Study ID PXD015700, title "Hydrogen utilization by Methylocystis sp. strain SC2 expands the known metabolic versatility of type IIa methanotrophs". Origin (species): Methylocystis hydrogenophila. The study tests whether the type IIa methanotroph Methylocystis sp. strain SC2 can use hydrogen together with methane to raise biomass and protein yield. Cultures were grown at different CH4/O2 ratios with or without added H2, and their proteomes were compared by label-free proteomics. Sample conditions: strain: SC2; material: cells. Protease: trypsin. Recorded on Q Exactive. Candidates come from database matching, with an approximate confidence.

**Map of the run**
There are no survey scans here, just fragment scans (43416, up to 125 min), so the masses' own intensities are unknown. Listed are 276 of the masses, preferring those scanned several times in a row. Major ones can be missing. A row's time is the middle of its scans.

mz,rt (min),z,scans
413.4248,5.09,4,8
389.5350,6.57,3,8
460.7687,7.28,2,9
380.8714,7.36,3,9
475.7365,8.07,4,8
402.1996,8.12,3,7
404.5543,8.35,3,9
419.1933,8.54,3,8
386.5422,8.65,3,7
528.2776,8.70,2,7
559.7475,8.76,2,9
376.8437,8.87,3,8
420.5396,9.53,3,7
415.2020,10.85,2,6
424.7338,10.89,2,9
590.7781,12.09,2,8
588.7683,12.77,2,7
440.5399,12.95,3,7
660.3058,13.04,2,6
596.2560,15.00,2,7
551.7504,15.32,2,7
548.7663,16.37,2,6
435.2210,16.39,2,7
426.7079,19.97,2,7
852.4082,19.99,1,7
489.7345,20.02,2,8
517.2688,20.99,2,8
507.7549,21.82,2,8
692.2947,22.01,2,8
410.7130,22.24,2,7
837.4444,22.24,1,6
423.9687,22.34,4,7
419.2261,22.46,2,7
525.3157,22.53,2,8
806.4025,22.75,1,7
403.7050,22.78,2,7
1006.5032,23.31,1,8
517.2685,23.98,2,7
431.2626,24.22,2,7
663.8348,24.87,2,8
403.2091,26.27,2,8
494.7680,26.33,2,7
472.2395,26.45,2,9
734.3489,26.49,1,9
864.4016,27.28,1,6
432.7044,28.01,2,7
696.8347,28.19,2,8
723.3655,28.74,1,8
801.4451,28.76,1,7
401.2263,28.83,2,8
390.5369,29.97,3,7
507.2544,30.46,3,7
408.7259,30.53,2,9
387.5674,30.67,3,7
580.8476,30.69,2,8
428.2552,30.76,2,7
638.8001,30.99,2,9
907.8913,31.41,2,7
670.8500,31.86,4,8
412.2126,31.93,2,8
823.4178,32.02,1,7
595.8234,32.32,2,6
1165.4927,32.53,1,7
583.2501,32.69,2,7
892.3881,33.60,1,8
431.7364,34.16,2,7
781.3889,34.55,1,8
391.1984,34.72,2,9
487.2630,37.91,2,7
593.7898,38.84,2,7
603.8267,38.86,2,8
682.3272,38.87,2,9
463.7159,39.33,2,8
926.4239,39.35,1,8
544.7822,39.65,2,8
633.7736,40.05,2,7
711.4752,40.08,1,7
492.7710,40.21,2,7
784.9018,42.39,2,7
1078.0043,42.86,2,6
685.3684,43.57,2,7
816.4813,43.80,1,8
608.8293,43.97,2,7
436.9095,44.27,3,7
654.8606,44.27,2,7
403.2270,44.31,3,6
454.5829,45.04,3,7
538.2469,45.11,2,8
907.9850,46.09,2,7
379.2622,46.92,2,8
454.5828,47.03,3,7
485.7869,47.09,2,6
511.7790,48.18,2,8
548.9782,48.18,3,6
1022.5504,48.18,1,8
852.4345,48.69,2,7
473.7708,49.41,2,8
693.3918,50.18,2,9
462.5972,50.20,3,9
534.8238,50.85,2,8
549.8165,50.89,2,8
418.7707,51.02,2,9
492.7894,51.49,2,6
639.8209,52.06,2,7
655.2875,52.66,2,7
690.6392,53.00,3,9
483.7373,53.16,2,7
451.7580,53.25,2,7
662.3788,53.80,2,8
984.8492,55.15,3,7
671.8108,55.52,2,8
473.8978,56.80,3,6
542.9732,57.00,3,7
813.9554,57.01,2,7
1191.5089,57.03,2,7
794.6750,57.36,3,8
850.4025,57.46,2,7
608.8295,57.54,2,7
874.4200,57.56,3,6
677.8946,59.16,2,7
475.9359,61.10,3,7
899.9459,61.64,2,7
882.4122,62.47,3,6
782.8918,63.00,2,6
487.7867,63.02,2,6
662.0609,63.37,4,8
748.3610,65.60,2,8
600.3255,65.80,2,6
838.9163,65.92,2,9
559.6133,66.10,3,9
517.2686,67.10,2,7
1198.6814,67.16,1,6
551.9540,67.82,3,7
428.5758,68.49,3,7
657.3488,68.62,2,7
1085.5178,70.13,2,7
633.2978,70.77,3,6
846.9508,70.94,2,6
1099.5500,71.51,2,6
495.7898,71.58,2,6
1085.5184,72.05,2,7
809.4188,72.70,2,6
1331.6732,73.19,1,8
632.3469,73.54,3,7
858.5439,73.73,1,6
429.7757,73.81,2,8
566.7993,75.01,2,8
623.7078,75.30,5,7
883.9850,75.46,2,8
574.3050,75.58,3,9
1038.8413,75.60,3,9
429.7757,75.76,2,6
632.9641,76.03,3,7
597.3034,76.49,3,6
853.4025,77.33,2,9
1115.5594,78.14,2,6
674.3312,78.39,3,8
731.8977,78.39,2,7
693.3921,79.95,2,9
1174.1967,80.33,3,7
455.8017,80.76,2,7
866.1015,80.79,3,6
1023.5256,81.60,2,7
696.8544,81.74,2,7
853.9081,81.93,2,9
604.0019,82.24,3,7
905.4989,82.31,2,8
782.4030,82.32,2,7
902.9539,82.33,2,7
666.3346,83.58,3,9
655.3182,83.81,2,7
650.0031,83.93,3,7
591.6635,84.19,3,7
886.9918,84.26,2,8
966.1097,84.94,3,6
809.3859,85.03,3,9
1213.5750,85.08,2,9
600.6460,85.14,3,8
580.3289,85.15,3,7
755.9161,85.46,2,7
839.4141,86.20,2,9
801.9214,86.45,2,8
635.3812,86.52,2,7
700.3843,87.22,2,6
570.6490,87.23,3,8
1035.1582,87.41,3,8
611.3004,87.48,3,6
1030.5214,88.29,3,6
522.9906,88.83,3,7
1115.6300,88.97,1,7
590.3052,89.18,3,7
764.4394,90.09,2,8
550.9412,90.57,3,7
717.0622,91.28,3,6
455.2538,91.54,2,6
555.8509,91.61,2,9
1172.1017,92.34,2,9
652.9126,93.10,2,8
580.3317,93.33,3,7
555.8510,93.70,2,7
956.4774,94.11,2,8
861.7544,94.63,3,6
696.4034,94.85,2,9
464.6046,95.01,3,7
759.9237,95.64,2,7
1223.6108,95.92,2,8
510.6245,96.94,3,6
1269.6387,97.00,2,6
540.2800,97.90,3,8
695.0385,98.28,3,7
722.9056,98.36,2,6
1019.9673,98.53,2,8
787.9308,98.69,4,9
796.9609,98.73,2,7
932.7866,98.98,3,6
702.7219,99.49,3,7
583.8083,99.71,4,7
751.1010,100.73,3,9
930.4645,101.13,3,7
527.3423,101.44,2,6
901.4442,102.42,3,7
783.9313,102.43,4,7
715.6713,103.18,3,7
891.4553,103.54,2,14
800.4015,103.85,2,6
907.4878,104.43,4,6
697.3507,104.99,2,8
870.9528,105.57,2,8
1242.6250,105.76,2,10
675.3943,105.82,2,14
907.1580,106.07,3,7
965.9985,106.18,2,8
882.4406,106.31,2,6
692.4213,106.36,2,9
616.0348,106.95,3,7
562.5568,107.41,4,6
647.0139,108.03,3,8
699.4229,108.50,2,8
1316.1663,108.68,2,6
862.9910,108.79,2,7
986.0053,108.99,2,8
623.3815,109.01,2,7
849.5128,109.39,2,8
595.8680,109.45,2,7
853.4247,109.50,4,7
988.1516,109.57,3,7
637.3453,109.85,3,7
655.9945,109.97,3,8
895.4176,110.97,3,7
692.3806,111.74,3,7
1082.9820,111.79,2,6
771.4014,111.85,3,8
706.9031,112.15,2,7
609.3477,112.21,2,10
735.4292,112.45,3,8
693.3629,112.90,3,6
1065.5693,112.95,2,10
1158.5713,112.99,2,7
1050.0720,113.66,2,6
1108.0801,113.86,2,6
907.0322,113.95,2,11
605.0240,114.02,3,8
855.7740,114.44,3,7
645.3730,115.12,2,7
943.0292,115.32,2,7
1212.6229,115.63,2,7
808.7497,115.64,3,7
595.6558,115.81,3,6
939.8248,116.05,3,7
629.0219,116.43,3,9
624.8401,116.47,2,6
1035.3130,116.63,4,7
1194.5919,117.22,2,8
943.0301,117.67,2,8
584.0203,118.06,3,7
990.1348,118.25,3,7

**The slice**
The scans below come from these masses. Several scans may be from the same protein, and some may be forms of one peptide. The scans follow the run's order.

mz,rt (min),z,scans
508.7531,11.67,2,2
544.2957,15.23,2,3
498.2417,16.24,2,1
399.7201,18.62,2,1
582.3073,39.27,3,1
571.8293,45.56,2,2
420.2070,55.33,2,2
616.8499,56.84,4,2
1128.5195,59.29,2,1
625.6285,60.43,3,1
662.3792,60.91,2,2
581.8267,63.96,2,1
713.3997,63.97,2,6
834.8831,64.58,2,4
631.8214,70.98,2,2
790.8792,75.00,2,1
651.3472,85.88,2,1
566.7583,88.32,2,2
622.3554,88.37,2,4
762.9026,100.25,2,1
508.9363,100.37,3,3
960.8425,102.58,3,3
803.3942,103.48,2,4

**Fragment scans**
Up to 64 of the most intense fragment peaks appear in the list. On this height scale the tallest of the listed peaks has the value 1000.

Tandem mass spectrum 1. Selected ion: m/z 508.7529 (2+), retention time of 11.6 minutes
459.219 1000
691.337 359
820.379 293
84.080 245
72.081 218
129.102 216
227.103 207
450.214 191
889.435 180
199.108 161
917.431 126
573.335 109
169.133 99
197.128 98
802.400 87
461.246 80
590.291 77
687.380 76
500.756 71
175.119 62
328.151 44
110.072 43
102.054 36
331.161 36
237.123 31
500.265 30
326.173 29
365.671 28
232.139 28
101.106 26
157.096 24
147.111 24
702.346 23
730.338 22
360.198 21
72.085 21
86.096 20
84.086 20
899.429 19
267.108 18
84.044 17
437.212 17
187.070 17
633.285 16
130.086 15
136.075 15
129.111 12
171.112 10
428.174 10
Candidate: VPETETQGR (prob. 99%)
Fragment ions:
* 72.08 = imm V
* 84.04 = imm E-H2O
* 102.05 = imm E
* 169.13 = a2
* 175.12 = y1
* 197.13 = b2
* 199.11 = internal PE-CO
* 227.10 = internal PE
* 232.14 = y2
* 326.17 = b3
* 328.15 = internal PET
* 360.20 = y3
* 450.21 = y8-H2O++
* 459.22 = y8++
* 461.25 = y4
* 590.29 = y5
* 691.34 = y6
* 820.38 = y7
* 899.43 = y8-H2O
* 917.43 = y8
Probably co-isolated: KSDNPSITR [z=2] - b3 331.16, y5 573.34, y6 687.38, y7 802.40, y8 889.44

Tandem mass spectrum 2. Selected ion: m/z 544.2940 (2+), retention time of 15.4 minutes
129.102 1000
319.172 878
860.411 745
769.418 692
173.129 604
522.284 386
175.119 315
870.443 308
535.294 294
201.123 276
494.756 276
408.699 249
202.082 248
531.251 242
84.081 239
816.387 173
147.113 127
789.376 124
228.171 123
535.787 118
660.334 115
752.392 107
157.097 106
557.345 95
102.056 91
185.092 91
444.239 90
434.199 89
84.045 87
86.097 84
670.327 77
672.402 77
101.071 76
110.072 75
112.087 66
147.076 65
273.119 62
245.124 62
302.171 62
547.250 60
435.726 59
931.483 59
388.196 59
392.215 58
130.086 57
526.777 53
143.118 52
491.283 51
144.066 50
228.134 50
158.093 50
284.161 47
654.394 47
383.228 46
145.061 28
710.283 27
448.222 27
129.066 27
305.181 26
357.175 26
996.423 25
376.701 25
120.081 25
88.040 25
Candidate: TVTVRPDGSR (prob. 99%)
Fragment ions:
* 88.04 = imm D
* 112.09 = imm R-NH3
* 145.06 = internal GS
* 158.09 = y1-NH3
* 173.13 = a2
* 175.12 = y1
* 201.12 = b2
* 245.12 = y2-NH3
* 284.16 = b3-H2O
* 302.17 = b3
* 319.17 = y3
* 376.70 = b7-NH3++
* 383.23 = b4-H2O
* 434.20 = y4
* 435.73 = y8-NH3++
* 444.24 = y8++
* 531.25 = y5
* 535.29 = parent-H2O++
* 535.79 = parent-NH3++
* 557.35 = b5
* 654.39 = b6
* 670.33 = y6-NH3
* 752.39 = b7-NH3
* 769.42 = b7
* 870.44 = y8-NH3

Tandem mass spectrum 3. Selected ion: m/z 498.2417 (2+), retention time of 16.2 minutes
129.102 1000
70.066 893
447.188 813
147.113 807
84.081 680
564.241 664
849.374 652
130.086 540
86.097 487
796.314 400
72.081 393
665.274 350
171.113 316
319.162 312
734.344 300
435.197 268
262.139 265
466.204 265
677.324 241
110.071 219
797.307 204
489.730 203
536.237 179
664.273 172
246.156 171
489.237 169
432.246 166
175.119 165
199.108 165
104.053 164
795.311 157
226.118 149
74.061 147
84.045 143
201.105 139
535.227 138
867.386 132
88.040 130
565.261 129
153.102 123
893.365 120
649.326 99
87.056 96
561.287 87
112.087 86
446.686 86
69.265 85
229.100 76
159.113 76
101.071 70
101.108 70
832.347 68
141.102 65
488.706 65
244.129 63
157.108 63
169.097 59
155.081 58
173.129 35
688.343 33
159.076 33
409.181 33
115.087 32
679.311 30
Candidate: RYDEIGDK (prob. 99%)
Fragment ions:
* 84.05 = imm E-H2O
* 84.08 = imm K-NH3
* 86.10 = imm L/I
* 88.04 = imm D
* 101.11 = imm K
* 112.09 = imm R-NH3
* 129.10 = y1-H2O
* 130.09 = y1-NH3
* 147.11 = y1
* 244.13 = y2-H2O
* 262.14 = y2
* 319.16 = y3
* 432.25 = y4
* 435.20 = b3
* 489.24 = parent-H2O++
* 489.73 = parent-NH3++
* 561.29 = y5
* 564.24 = b4
* 649.33 = a5
* 677.32 = b5
* 734.34 = b6
* 832.35 = b7-NH3
* 849.37 = b7

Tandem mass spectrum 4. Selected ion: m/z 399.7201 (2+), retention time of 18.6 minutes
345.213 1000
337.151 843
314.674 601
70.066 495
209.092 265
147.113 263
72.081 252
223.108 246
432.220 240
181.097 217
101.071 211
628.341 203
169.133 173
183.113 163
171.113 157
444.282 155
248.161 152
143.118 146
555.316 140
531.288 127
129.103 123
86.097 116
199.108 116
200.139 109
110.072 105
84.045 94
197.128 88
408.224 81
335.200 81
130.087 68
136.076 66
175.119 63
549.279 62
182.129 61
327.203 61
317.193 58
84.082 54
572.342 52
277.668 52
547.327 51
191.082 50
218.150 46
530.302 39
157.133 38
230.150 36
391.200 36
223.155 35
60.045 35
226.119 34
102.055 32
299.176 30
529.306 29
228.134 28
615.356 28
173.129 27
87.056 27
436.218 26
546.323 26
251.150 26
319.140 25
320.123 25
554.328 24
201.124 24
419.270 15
Candidate: EPQVPTK (prob. 99%)
Fragment ions:
* 70.07 = imm P
* 72.08 = imm V
* 84.05 = imm E-H2O
* 84.08 = imm K-NH3
* 101.07 = imm Q
* 102.06 = a1
* 129.10 = y1-H2O
* 130.09 = y1-NH3
* 147.11 = y1
* 169.13 = internal VP-CO
* 197.13 = internal VP
* 199.11 = a2
* 200.14 = internal QV-CO
* 209.09 = b2-H2O
* 226.12 = internal PQ
* 228.13 = internal QV
* 230.15 = y2-H2O
* 248.16 = y2
* 277.67 = y5-H2O++
* 327.20 = y3-H2O
* 335.20 = y6++
* 337.15 = b3-H2O
* 345.21 = y3
* 436.22 = b4-H2O
* 444.28 = y4
* 554.33 = y5-H2O
* 555.32 = y5-NH3
* 572.34 = y5

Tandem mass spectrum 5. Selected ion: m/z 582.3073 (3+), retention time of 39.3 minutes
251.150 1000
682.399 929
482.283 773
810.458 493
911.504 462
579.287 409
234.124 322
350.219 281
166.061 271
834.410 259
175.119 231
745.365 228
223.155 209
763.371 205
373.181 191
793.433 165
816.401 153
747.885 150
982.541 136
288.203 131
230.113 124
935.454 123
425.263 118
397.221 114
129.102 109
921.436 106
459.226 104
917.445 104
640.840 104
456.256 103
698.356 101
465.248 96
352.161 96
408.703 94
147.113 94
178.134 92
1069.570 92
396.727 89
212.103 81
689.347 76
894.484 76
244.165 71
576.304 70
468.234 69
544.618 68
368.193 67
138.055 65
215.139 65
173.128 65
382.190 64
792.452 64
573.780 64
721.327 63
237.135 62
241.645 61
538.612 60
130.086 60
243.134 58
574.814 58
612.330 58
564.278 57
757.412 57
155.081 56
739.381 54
Candidate: LHVDGGPSATQTVGHLR (prob. 99%)
Fragment ions:
* 155.08 = internal GP
* 175.12 = y1
* 212.10 = internal GGP
* 223.16 = a2
* 230.11 = internal TQ
* 237.14 = internal HV
* 241.65 = y4++
* 251.15 = b2
* 288.20 = y2
* 350.22 = b3
* 352.16 = internal HVD
* 373.18 = b8-H2O++
* 382.19 = b8++
* 396.73 = y7-H2O++
* 397.22 = y7-NH3++
* 408.70 = b9-H2O++
* 425.26 = y3
* 456.26 = y8++
* 459.23 = b10-H2O++
* 465.25 = b4
* 468.23 = b10++
* 482.28 = y4
* 573.78 = b12-H2O++
* 574.81 = y11-H2O++
* 576.30 = parent-H2O+++
* 579.29 = b6
* 612.33 = y12++
* 640.84 = y13++
* 682.40 = y6
* 689.35 = y14-H2O++
* 698.36 = y14++
* 739.38 = y15-NH3++
* 745.37 = b8-H2O
* 747.89 = y15++
* 763.37 = b8
* 792.45 = y7-H2O
* 793.43 = y7-NH3
* 810.46 = y7
* 834.41 = b9
* 894.48 = y8-NH3
* 911.50 = y8
* 917.45 = b10-H2O
* 935.45 = b10
* 982.54 = y9
* 1069.57 = y10

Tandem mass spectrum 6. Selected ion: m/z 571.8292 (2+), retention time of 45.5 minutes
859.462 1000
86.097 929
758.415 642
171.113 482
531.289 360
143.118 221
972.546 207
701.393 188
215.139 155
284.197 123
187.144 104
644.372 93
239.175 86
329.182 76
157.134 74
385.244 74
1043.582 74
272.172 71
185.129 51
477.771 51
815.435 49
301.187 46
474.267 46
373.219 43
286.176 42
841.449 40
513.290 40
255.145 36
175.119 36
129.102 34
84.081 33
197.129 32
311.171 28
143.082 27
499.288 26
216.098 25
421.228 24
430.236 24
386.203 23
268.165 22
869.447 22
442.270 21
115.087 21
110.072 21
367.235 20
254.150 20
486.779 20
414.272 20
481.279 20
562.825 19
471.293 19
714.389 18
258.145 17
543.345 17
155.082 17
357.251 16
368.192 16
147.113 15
Candidate: unidentified

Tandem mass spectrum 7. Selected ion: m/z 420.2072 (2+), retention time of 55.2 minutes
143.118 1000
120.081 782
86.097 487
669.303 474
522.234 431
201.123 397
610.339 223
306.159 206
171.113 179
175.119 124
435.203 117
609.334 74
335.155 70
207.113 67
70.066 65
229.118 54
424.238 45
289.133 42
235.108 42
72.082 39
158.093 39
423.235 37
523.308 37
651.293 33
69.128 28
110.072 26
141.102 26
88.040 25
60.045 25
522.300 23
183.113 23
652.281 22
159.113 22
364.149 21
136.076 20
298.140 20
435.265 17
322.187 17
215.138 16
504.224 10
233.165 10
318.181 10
Candidate: GLFSEMR (prob. 99%)
Fragment ions:
* 60.05 = imm S
* 86.10 = imm L/I
* 120.08 = imm F
* 143.12 = a2
* 158.09 = y1-NH3
* 171.11 = b2
* 175.12 = y1
* 207.11 = internal FS-CO
* 235.11 = internal FS
* 289.13 = y2-NH3
* 306.16 = y2
* 318.18 = b3
* 335.16 = y5++
* 364.15 = internal FSE
* 435.20 = y3
* 504.22 = y4-H2O
* 522.23 = y4
* 651.29 = y5-H2O
* 652.28 = y5-NH3
* 669.30 = y5

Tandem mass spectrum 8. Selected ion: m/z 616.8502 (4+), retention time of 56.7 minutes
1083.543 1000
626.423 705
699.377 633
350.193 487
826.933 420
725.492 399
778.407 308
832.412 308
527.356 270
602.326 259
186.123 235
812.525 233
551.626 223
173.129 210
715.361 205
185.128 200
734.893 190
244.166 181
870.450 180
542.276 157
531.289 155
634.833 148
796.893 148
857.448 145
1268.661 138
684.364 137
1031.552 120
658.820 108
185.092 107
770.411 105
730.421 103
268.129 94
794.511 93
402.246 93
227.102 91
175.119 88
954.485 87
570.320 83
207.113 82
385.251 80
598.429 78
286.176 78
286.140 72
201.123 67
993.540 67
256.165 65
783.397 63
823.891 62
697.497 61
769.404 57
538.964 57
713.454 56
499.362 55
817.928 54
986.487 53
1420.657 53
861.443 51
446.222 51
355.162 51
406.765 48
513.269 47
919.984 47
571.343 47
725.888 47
Candidate: unknown

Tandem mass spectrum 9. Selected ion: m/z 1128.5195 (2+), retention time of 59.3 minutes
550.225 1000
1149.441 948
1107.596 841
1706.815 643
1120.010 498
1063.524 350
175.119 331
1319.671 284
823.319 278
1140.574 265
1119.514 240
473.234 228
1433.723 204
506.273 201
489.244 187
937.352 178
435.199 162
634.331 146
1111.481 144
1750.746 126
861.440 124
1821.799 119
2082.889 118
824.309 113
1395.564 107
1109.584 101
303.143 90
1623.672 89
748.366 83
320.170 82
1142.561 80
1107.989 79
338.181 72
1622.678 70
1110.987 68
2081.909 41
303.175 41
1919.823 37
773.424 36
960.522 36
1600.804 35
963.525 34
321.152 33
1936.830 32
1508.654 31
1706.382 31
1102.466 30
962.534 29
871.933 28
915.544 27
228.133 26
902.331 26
Candidate: YRDDGSENPDFVLNQPAYR (prob. 99%)
Fragment ions:
* 175.12 = y1
* 228.13 = internal LN
* 303.14 = b2-NH3
* 320.17 = b2
* 321.15 = y2-NH3
* 338.18 = y2
* 435.20 = b3
* 489.24 = y4-NH3
* 506.27 = y4
* 550.23 = b4
* 634.33 = y5
* 748.37 = y6
* 823.32 = b7
* 937.35 = b8
* 960.52 = y8
* 1107.60 = y9
* 1119.51 = parent-H2O++
* 1120.01 = parent-NH3++
* 1149.44 = b10
* 1319.67 = y11
* 1395.56 = b12
* 1433.72 = y12
* 1508.65 = b13
* 1622.68 = b14
* 1623.67 = b14 isotope
* 1706.82 = y15
* 1750.75 = b15
* 1919.82 = y17-NH3
* 1936.83 = y17
* 2081.91 = b18

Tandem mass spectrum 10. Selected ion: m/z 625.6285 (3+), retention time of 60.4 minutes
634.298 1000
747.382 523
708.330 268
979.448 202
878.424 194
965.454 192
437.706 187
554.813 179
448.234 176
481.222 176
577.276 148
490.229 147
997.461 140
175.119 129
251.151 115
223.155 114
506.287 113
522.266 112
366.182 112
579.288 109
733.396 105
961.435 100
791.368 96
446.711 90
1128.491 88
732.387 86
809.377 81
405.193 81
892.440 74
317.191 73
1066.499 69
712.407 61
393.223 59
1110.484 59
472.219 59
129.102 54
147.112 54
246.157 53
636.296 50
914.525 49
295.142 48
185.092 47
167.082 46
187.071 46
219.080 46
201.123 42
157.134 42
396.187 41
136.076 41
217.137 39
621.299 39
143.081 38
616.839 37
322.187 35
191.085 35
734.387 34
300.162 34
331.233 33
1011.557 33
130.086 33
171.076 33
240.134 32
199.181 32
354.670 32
Candidate: HIAAEGETTSMLGEMAAR (prob. 99%)
Fragment ions:
* 143.08 = internal AA
* 175.12 = y1
* 187.07 = internal EG
* 191.09 = internal SM-CO
* 219.08 = internal SM
* 223.16 = a2
* 246.16 = y2
* 251.15 = b2
* 317.19 = y3
* 322.19 = b3
* 354.67 = b7++
* 393.22 = b4
* 396.19 = b8-H2O++
* 405.19 = b8++
* 446.71 = b9-H2O++
* 448.23 = y4
* 490.23 = b10-H2O++
* 522.27 = b5
* 577.28 = y5
* 579.29 = b6
* 621.30 = b12++
* 634.30 = y6
* 708.33 = b7
* 747.38 = y7
* 791.37 = b8-H2O
* 809.38 = b8
* 878.42 = y8
* 965.45 = y9
* 979.45 = b10-H2O
* 997.46 = b10
* 1066.50 = y10
* 1110.48 = b11-H2O
* 1128.49 = b11

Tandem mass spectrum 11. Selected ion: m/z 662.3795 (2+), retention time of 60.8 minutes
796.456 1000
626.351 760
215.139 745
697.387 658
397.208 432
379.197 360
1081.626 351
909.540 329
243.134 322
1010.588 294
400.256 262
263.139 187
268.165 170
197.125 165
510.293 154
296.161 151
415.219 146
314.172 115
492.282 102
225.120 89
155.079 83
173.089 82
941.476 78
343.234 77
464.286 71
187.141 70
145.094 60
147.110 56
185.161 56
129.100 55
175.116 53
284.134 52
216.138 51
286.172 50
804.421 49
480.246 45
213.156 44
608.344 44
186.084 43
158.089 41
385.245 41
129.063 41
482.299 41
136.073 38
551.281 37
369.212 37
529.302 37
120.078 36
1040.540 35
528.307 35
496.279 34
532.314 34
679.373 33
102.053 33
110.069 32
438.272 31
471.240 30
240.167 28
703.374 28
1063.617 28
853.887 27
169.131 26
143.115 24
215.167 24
Candidate: EIATIVAPEGPVK (prob. 99%)
Fragment ions:
* 102.05 = a1
* 215.14 = a2
* 243.13 = b2
* 268.17 = internal VAP
* 296.16 = b3-H2O
* 314.17 = b3
* 343.23 = y3
* 385.25 = internal ATIV
* 397.21 = b4-H2O
* 400.26 = y4
* 415.22 = b4
* 480.25 = internal PEGPV
* 510.29 = b5-H2O
* 528.31 = b5
* 529.30 = y5
* 532.31 = y11-H2O++
* 608.34 = y6-H2O
* 626.35 = y6
* 679.37 = y7-H2O
* 697.39 = y7
* 796.46 = y8
* 909.54 = y9
* 1010.59 = y10
* 1063.62 = y11-H2O
* 1081.63 = y11

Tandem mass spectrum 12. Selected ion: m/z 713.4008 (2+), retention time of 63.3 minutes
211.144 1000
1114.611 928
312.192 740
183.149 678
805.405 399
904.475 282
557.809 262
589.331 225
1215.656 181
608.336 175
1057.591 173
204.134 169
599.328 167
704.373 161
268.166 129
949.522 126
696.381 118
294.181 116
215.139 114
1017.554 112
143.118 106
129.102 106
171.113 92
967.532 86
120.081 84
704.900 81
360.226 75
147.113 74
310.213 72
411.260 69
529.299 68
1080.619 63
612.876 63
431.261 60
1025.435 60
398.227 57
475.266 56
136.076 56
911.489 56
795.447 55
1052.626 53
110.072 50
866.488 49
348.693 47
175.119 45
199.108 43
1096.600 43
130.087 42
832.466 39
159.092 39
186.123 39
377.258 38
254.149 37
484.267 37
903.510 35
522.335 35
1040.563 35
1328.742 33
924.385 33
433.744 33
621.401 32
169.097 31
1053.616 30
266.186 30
Candidate: no reliable match

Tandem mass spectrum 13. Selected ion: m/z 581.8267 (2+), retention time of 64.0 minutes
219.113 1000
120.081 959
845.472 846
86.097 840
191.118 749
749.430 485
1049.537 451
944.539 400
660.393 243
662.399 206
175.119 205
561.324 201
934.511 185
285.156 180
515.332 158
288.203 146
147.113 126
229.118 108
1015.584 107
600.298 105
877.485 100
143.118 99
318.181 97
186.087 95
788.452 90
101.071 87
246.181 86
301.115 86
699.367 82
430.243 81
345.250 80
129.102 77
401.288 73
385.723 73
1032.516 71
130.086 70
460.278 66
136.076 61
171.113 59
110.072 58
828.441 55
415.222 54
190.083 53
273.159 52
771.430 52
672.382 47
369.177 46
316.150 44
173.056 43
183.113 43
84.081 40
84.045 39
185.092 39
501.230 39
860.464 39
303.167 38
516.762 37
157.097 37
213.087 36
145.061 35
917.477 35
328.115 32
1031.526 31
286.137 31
Candidate: FAVGQVTDVVK (prob. 99%)
Fragment ions:
* 84.05 = imm Q-NH3
* 84.08 = imm K-NH3
* 101.07 = imm Q
* 120.08 = imm F
* 129.10 = y1-H2O
* 130.09 = y1-NH3
* 143.12 = internal AV-CO
* 147.11 = y1
* 157.10 = internal VG
* 171.11 = internal AV
* 186.09 = internal GQ
* 191.12 = a2
* 219.11 = b2
* 246.18 = y2
* 285.16 = internal VGQ
* 316.15 = internal VTD
* 318.18 = b3
* 345.25 = y3
* 385.72 = y7-H2O++
* 415.22 = internal VTDV
* 460.28 = y4
* 561.32 = y5
* 660.39 = y6
* 771.43 = y7-NH3
* 788.45 = y7
* 828.44 = y8-NH3
* 845.47 = y8
* 917.48 = b9
* 944.54 = y9
* 1015.58 = y10

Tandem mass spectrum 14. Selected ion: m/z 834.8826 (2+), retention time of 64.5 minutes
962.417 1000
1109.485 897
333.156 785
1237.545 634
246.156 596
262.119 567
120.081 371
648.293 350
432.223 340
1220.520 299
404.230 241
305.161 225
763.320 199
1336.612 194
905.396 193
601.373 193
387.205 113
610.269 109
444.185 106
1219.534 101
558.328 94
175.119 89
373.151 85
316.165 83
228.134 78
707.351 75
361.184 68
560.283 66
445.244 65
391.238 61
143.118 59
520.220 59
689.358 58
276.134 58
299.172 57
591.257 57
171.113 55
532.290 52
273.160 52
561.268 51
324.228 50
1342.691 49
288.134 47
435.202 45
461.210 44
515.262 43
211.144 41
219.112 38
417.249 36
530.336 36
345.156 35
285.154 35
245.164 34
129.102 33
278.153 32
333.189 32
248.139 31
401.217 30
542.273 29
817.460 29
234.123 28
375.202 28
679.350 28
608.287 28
Candidate: GGFAVQFGAADSEADAR (prob. 99%)
Fragment ions:
* 120.08 = imm F
* 143.12 = internal AV-CO
* 171.11 = internal AV
* 175.12 = y1
* 219.11 = internal FA
* 228.13 = internal VQ
* 234.12 = a3
* 246.16 = y2
* 248.14 = internal QF-CO
* 262.12 = b3
* 276.13 = internal QF
* 299.17 = internal AVQ
* 305.16 = a4
* 333.16 = b4
* 361.18 = y3
* 375.20 = internal VQF
* 404.23 = a5
* 432.22 = b5
* 532.29 = a6
* 542.27 = b6-H2O
* 560.28 = b6
* 561.27 = y5
* 610.27 = y12-H2O++
* 648.29 = y6
* 707.35 = b7
* 763.32 = y7
* 905.40 = y9
* 962.42 = y10
* 1109.49 = y11
* 1219.53 = b13-H2O
* 1220.52 = b13-NH3
* 1237.55 = b13
* 1336.61 = y13

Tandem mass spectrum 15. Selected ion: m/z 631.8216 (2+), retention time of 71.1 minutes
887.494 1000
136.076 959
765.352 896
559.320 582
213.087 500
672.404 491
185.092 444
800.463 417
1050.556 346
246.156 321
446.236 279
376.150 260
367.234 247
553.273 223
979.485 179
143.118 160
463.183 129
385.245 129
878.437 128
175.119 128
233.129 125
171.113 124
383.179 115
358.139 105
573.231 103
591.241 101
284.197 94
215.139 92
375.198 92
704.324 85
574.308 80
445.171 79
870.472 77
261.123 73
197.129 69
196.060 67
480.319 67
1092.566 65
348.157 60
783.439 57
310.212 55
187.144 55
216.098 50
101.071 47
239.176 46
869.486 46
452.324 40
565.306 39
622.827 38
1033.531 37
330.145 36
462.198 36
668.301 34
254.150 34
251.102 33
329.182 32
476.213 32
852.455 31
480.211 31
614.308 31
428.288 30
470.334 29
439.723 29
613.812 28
Candidate: DPYSQILAEAR (prob. 99%)
Fragment ions:
* 101.07 = imm Q
* 136.08 = imm Y
* 175.12 = y1
* 185.09 = a2
* 213.09 = b2
* 216.10 = internal SQ
* 233.13 = internal PY-CO
* 246.16 = y2
* 251.10 = internal YS
* 261.12 = internal PY
* 329.18 = internal SQI
* 348.16 = a3
* 358.14 = b3-H2O
* 375.20 = y3
* 376.15 = b3
* 445.17 = b4-H2O
* 446.24 = y4
* 463.18 = b4
* 476.21 = internal PYSQ
* 559.32 = y5
* 565.31 = y10-H2O++
* 573.23 = b5-H2O
* 574.31 = y10++
* 591.24 = b5
* 672.40 = y6
* 704.32 = b6
* 783.44 = y7-NH3
* 800.46 = y7
* 869.49 = y8-H2O
* 870.47 = y8-NH3
* 887.49 = y8
* 1033.53 = y9-NH3
* 1050.56 = y9

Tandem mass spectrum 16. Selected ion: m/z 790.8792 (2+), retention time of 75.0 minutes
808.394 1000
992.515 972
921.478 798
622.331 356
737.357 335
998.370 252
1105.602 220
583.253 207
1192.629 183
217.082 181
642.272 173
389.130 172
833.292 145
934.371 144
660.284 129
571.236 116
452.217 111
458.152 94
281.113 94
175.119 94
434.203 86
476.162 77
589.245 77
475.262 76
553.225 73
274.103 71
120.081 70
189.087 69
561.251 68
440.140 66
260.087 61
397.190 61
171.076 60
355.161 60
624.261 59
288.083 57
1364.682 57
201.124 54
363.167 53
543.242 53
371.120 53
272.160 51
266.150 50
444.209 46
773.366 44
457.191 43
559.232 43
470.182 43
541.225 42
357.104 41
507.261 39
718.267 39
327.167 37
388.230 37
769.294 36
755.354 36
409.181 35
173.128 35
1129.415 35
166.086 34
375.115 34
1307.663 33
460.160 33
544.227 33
Candidate: not identified

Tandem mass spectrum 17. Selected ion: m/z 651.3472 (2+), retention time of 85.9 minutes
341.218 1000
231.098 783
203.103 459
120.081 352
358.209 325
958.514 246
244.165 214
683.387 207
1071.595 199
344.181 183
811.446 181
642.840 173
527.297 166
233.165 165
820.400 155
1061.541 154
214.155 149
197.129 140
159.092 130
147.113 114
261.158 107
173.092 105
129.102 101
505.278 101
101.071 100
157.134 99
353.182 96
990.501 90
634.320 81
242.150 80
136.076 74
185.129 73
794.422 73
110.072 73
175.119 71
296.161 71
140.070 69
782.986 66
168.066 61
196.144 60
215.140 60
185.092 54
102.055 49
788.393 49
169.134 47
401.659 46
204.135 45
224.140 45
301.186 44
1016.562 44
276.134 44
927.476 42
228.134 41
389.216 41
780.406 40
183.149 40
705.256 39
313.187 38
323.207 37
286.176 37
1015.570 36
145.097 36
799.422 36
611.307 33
Candidate: TELFQGVWPPK (prob. 99%)
Fragment ions:
* 101.07 = imm Q
* 102.06 = imm E
* 120.08 = imm F
* 129.10 = y1-H2O
* 147.11 = y1
* 159.09 = imm W
* 203.10 = a2
* 231.10 = b2
* 233.17 = internal LF-CO
* 244.17 = y2
* 261.16 = internal LF
* 276.13 = internal FQ
* 323.21 = y3-H2O
* 341.22 = y3
* 344.18 = b3
* 389.22 = internal LFQ
* 527.30 = y4
* 642.84 = parent-NH3++
* 683.39 = y6
* 794.42 = y7-NH3
* 811.45 = y7
* 958.51 = y8
* 1071.60 = y9

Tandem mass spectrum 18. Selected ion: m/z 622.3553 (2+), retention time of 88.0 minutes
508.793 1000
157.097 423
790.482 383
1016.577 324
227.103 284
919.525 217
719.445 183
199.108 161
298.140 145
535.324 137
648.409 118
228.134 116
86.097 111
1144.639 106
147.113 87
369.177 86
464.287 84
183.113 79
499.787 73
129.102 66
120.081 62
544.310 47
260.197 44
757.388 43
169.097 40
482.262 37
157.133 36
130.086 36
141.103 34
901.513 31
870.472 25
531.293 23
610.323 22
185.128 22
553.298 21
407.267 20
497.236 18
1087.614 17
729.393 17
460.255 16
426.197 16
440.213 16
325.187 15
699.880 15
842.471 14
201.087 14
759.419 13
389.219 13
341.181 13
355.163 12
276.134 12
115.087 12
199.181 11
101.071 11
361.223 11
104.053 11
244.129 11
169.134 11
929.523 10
Candidate: none found

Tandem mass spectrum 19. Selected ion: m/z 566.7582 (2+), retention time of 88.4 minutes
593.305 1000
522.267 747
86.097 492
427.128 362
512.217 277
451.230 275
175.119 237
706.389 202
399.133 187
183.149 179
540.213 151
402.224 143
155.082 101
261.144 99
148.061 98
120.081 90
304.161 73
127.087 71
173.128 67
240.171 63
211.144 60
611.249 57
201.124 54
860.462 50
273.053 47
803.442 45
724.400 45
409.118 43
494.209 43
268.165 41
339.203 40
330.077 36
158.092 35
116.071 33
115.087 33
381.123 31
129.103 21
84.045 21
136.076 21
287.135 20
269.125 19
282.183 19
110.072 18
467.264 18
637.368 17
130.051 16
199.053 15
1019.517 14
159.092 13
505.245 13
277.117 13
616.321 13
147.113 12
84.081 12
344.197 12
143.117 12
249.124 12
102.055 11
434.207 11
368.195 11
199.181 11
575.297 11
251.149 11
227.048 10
Candidate: unidentified

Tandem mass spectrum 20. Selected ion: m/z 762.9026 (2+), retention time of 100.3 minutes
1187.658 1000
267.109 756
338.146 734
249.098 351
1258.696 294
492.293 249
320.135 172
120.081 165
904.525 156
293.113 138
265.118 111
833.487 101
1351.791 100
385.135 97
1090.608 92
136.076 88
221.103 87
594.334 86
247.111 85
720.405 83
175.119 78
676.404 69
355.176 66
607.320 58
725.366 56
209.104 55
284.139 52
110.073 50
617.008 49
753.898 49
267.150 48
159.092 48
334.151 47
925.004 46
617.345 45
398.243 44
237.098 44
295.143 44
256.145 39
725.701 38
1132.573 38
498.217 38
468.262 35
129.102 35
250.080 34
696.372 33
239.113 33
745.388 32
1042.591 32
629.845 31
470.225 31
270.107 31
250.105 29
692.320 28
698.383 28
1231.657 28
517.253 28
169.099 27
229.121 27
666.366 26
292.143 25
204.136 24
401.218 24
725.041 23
Candidate: EHAPWALLDFGLR (prob. 99%)
Fragment ions:
* 110.07 = imm H
* 120.08 = imm F
* 159.09 = imm W
* 175.12 = y1
* 209.10 = internal HA
* 239.11 = a2
* 249.10 = b2-H2O
* 256.15 = internal PW-CO
* 267.11 = b2
* 284.14 = internal PW
* 320.14 = b3-H2O
* 338.15 = b3
* 355.18 = internal APW
* 468.26 = internal PWAL
* 492.29 = y4
* 594.33 = y10++
* 607.32 = y5
* 629.85 = y11++
* 692.32 = b6
* 696.37 = internal PWALLD
* 698.38 = y12++
* 720.41 = y6
* 753.90 = parent-H2O++
* 833.49 = y7
* 904.53 = y8
* 1090.61 = y9
* 1187.66 = y10
* 1258.70 = y11

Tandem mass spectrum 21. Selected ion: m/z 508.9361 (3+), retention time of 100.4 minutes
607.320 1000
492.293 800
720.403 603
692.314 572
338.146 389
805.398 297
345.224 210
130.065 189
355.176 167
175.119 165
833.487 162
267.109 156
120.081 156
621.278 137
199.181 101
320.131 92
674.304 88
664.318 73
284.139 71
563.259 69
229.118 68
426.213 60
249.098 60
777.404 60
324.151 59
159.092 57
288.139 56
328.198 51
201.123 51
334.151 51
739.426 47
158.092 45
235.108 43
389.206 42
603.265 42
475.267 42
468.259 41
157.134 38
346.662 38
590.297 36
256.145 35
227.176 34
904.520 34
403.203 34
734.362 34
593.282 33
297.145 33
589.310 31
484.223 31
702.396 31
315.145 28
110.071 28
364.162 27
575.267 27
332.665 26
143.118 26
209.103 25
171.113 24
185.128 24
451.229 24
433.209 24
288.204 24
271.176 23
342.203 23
Same neutral mass as scan 20, in a different charge state and at about the same time. Recurring here: scan 20's b3, b6, y1, y4, y5, y6, y7 and y8.
Candidate: EHAPWALLDFGLR (prob. 99%)
Fragment ions:
* 110.07 = imm H
* 120.08 = imm F
* 143.12 = internal GL-CO
* 157.13 = internal AL-CO
* 158.09 = y1-NH3
* 159.09 = imm W
* 171.11 = internal GL
* 175.12 = y1
* 185.13 = internal AL
* 199.18 = internal LL-CO
* 201.12 = internal LD-CO
* 209.10 = internal HA
* 227.18 = internal LL
* 229.12 = internal LD
* 249.10 = b2-H2O
* 256.15 = internal PW-CO
* 267.11 = b2
* 271.18 = y2-NH3
* 284.14 = internal PW
* 288.20 = y2
* 328.20 = y3-NH3
* 338.15 = b3
* 342.20 = internal LLD
* 345.22 = y3
* 346.66 = b6++
* 355.18 = internal APW
* 403.20 = b7++
* 426.21 = internal APWA
* 433.21 = internal LDFG
* 468.26 = internal PWAL
* 475.27 = y4-NH3
* 492.29 = y4
* 589.31 = y5-H2O
* 590.30 = y5-NH3
* 593.28 = a5
* 603.27 = b5-H2O
* 607.32 = y5
* 621.28 = b5
* 664.32 = a6
* 674.30 = b6-H2O
* 692.31 = b6
* 702.40 = y6-H2O
* 720.40 = y6
* 777.40 = a7
* 805.40 = b7
* 833.49 = y7
* 904.52 = y8

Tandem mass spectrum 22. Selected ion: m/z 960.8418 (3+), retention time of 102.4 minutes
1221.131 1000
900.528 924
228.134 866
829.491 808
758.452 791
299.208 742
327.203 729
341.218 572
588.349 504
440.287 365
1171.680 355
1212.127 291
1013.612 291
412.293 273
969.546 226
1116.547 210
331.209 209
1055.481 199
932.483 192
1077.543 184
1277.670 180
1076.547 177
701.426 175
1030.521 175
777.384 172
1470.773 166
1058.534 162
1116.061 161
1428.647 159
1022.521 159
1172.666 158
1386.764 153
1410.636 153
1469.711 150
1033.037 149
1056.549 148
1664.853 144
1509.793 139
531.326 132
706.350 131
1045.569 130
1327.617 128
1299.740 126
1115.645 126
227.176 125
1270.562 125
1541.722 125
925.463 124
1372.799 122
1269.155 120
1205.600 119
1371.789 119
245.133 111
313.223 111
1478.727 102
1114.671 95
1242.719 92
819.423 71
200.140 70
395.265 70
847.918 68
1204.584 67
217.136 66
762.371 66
Candidate: no peptide assigned

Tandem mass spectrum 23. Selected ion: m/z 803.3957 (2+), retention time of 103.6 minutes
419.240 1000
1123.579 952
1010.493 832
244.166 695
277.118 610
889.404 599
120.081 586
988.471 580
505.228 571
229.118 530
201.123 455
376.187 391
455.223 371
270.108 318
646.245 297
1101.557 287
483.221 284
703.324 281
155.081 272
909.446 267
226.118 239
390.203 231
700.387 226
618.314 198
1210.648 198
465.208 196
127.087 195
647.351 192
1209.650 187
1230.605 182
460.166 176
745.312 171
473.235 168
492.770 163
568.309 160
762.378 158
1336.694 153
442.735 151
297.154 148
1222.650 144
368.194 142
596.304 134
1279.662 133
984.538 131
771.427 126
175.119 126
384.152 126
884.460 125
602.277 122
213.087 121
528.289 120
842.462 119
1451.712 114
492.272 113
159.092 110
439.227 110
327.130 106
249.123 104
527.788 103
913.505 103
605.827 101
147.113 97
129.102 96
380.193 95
Candidate: GPDGGVITFDIDPFR (prob. 99%)
Fragment ions:
* 120.08 = imm F
* 127.09 = a2
* 155.08 = b2
* 175.12 = y1
* 213.09 = internal PD
* 249.12 = internal TF
* 270.11 = b3
* 327.13 = b4
* 384.15 = b5
* 419.24 = y3
* 455.22 = y7++
* 465.21 = b6-H2O
* 483.22 = b6
* 568.31 = a7
* 596.30 = b7
* 647.35 = y5
* 762.38 = y6
* 909.45 = y7
* 1010.49 = y8
* 1123.58 = y9
* 1222.65 = y10
* 1279.66 = y11
* 1336.69 = y12
* 1451.71 = y13
Probably co-isolated: DLFEIVWTEGGDPK [z=2] - y1 147.11, b2 229.12, y2 244.17, b3 376.19, y5 473.24, b4 505.23, y6 602.28, b5 618.31, y7 703.32, y8 889.40, y9 988.47, y10 1101.56, y11 1230.61

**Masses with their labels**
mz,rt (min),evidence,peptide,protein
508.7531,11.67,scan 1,VPETETQGR,a variant or close relative of prfA
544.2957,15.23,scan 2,TVTVRPDGSR,SPOR domain-containing protein (A0ABX6EDM5)
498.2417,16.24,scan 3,RYDEIGDK,prfA
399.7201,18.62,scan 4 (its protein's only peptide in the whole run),EPQVPTK,Cell envelope biogenesis protein TolA (A0ABX6EMD9) (rests on one peptide)
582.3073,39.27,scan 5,LHVDGGPSATQTVGHLR,fabH
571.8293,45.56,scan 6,no label,-
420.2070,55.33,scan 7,GLFSEMR,leuD
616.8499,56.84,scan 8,no label,-
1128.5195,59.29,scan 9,YRDDGSENPDFVLNQPAYR,leuD
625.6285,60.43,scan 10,HIAAEGETTSMLGEMAAR,fabH
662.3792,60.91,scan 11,EIATIVAPEGPVK,SPOR domain-containing protein (A0ABX6EDM5)
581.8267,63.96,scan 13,FAVGQVTDVVK,fabH
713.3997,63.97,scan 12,no label,-
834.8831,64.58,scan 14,GGFAVQFGAADSEADAR,SPOR domain-containing protein (A0ABX6EDM5)
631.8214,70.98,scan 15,DPYSQILAEAR,SPOR domain-containing protein (A0ABX6EDM5)
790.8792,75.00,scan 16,no label,-
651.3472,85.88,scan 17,TELFQGVWPPK,Cytochrome c oxidase subunit 3 (A0A9W6LTE6)
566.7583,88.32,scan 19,no label,-
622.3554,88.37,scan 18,no label,-
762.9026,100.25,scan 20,EHAPWALLDFGLR,leuD
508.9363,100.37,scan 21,EHAPWALLDFGLR,leuD
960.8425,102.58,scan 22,no label,-
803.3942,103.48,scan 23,GPDGGVITFDIDPFR,leuD

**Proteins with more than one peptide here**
- Scans 1 and 3: 2 peptides of Peptide chain release factor 1 (prfA, A0ABX6EL15, Methylocystis rosea) or of its close relatives.
- Scans 2, 11, 14 and 15: 4 peptides of SPOR domain-containing protein (F7D13_01265, A0ABX6EDM5, Methylocystis rosea). These scans cover residues 49-59, 188-200, 274-283 and 358-374 of its 437 residues.
- Scans 5, 10 and 13: 3 peptides of Beta-ketoacyl-[acyl-carrier-protein] synthase III (fabH, A0A3G8MAE3, Methylocystis rosea). These scans cover residues 46-63, 198-214 and 223-233 of its 325 residues.
- Scans 7, 9, 20, 21 and 23: 4 peptides of 3-isopropylmalate dehydratase small subunit (leuD, A0ABX6EJY0, Methylocystis rosea). These scans cover residues 41-66, 84-96 and 152-166 of its 201 residues.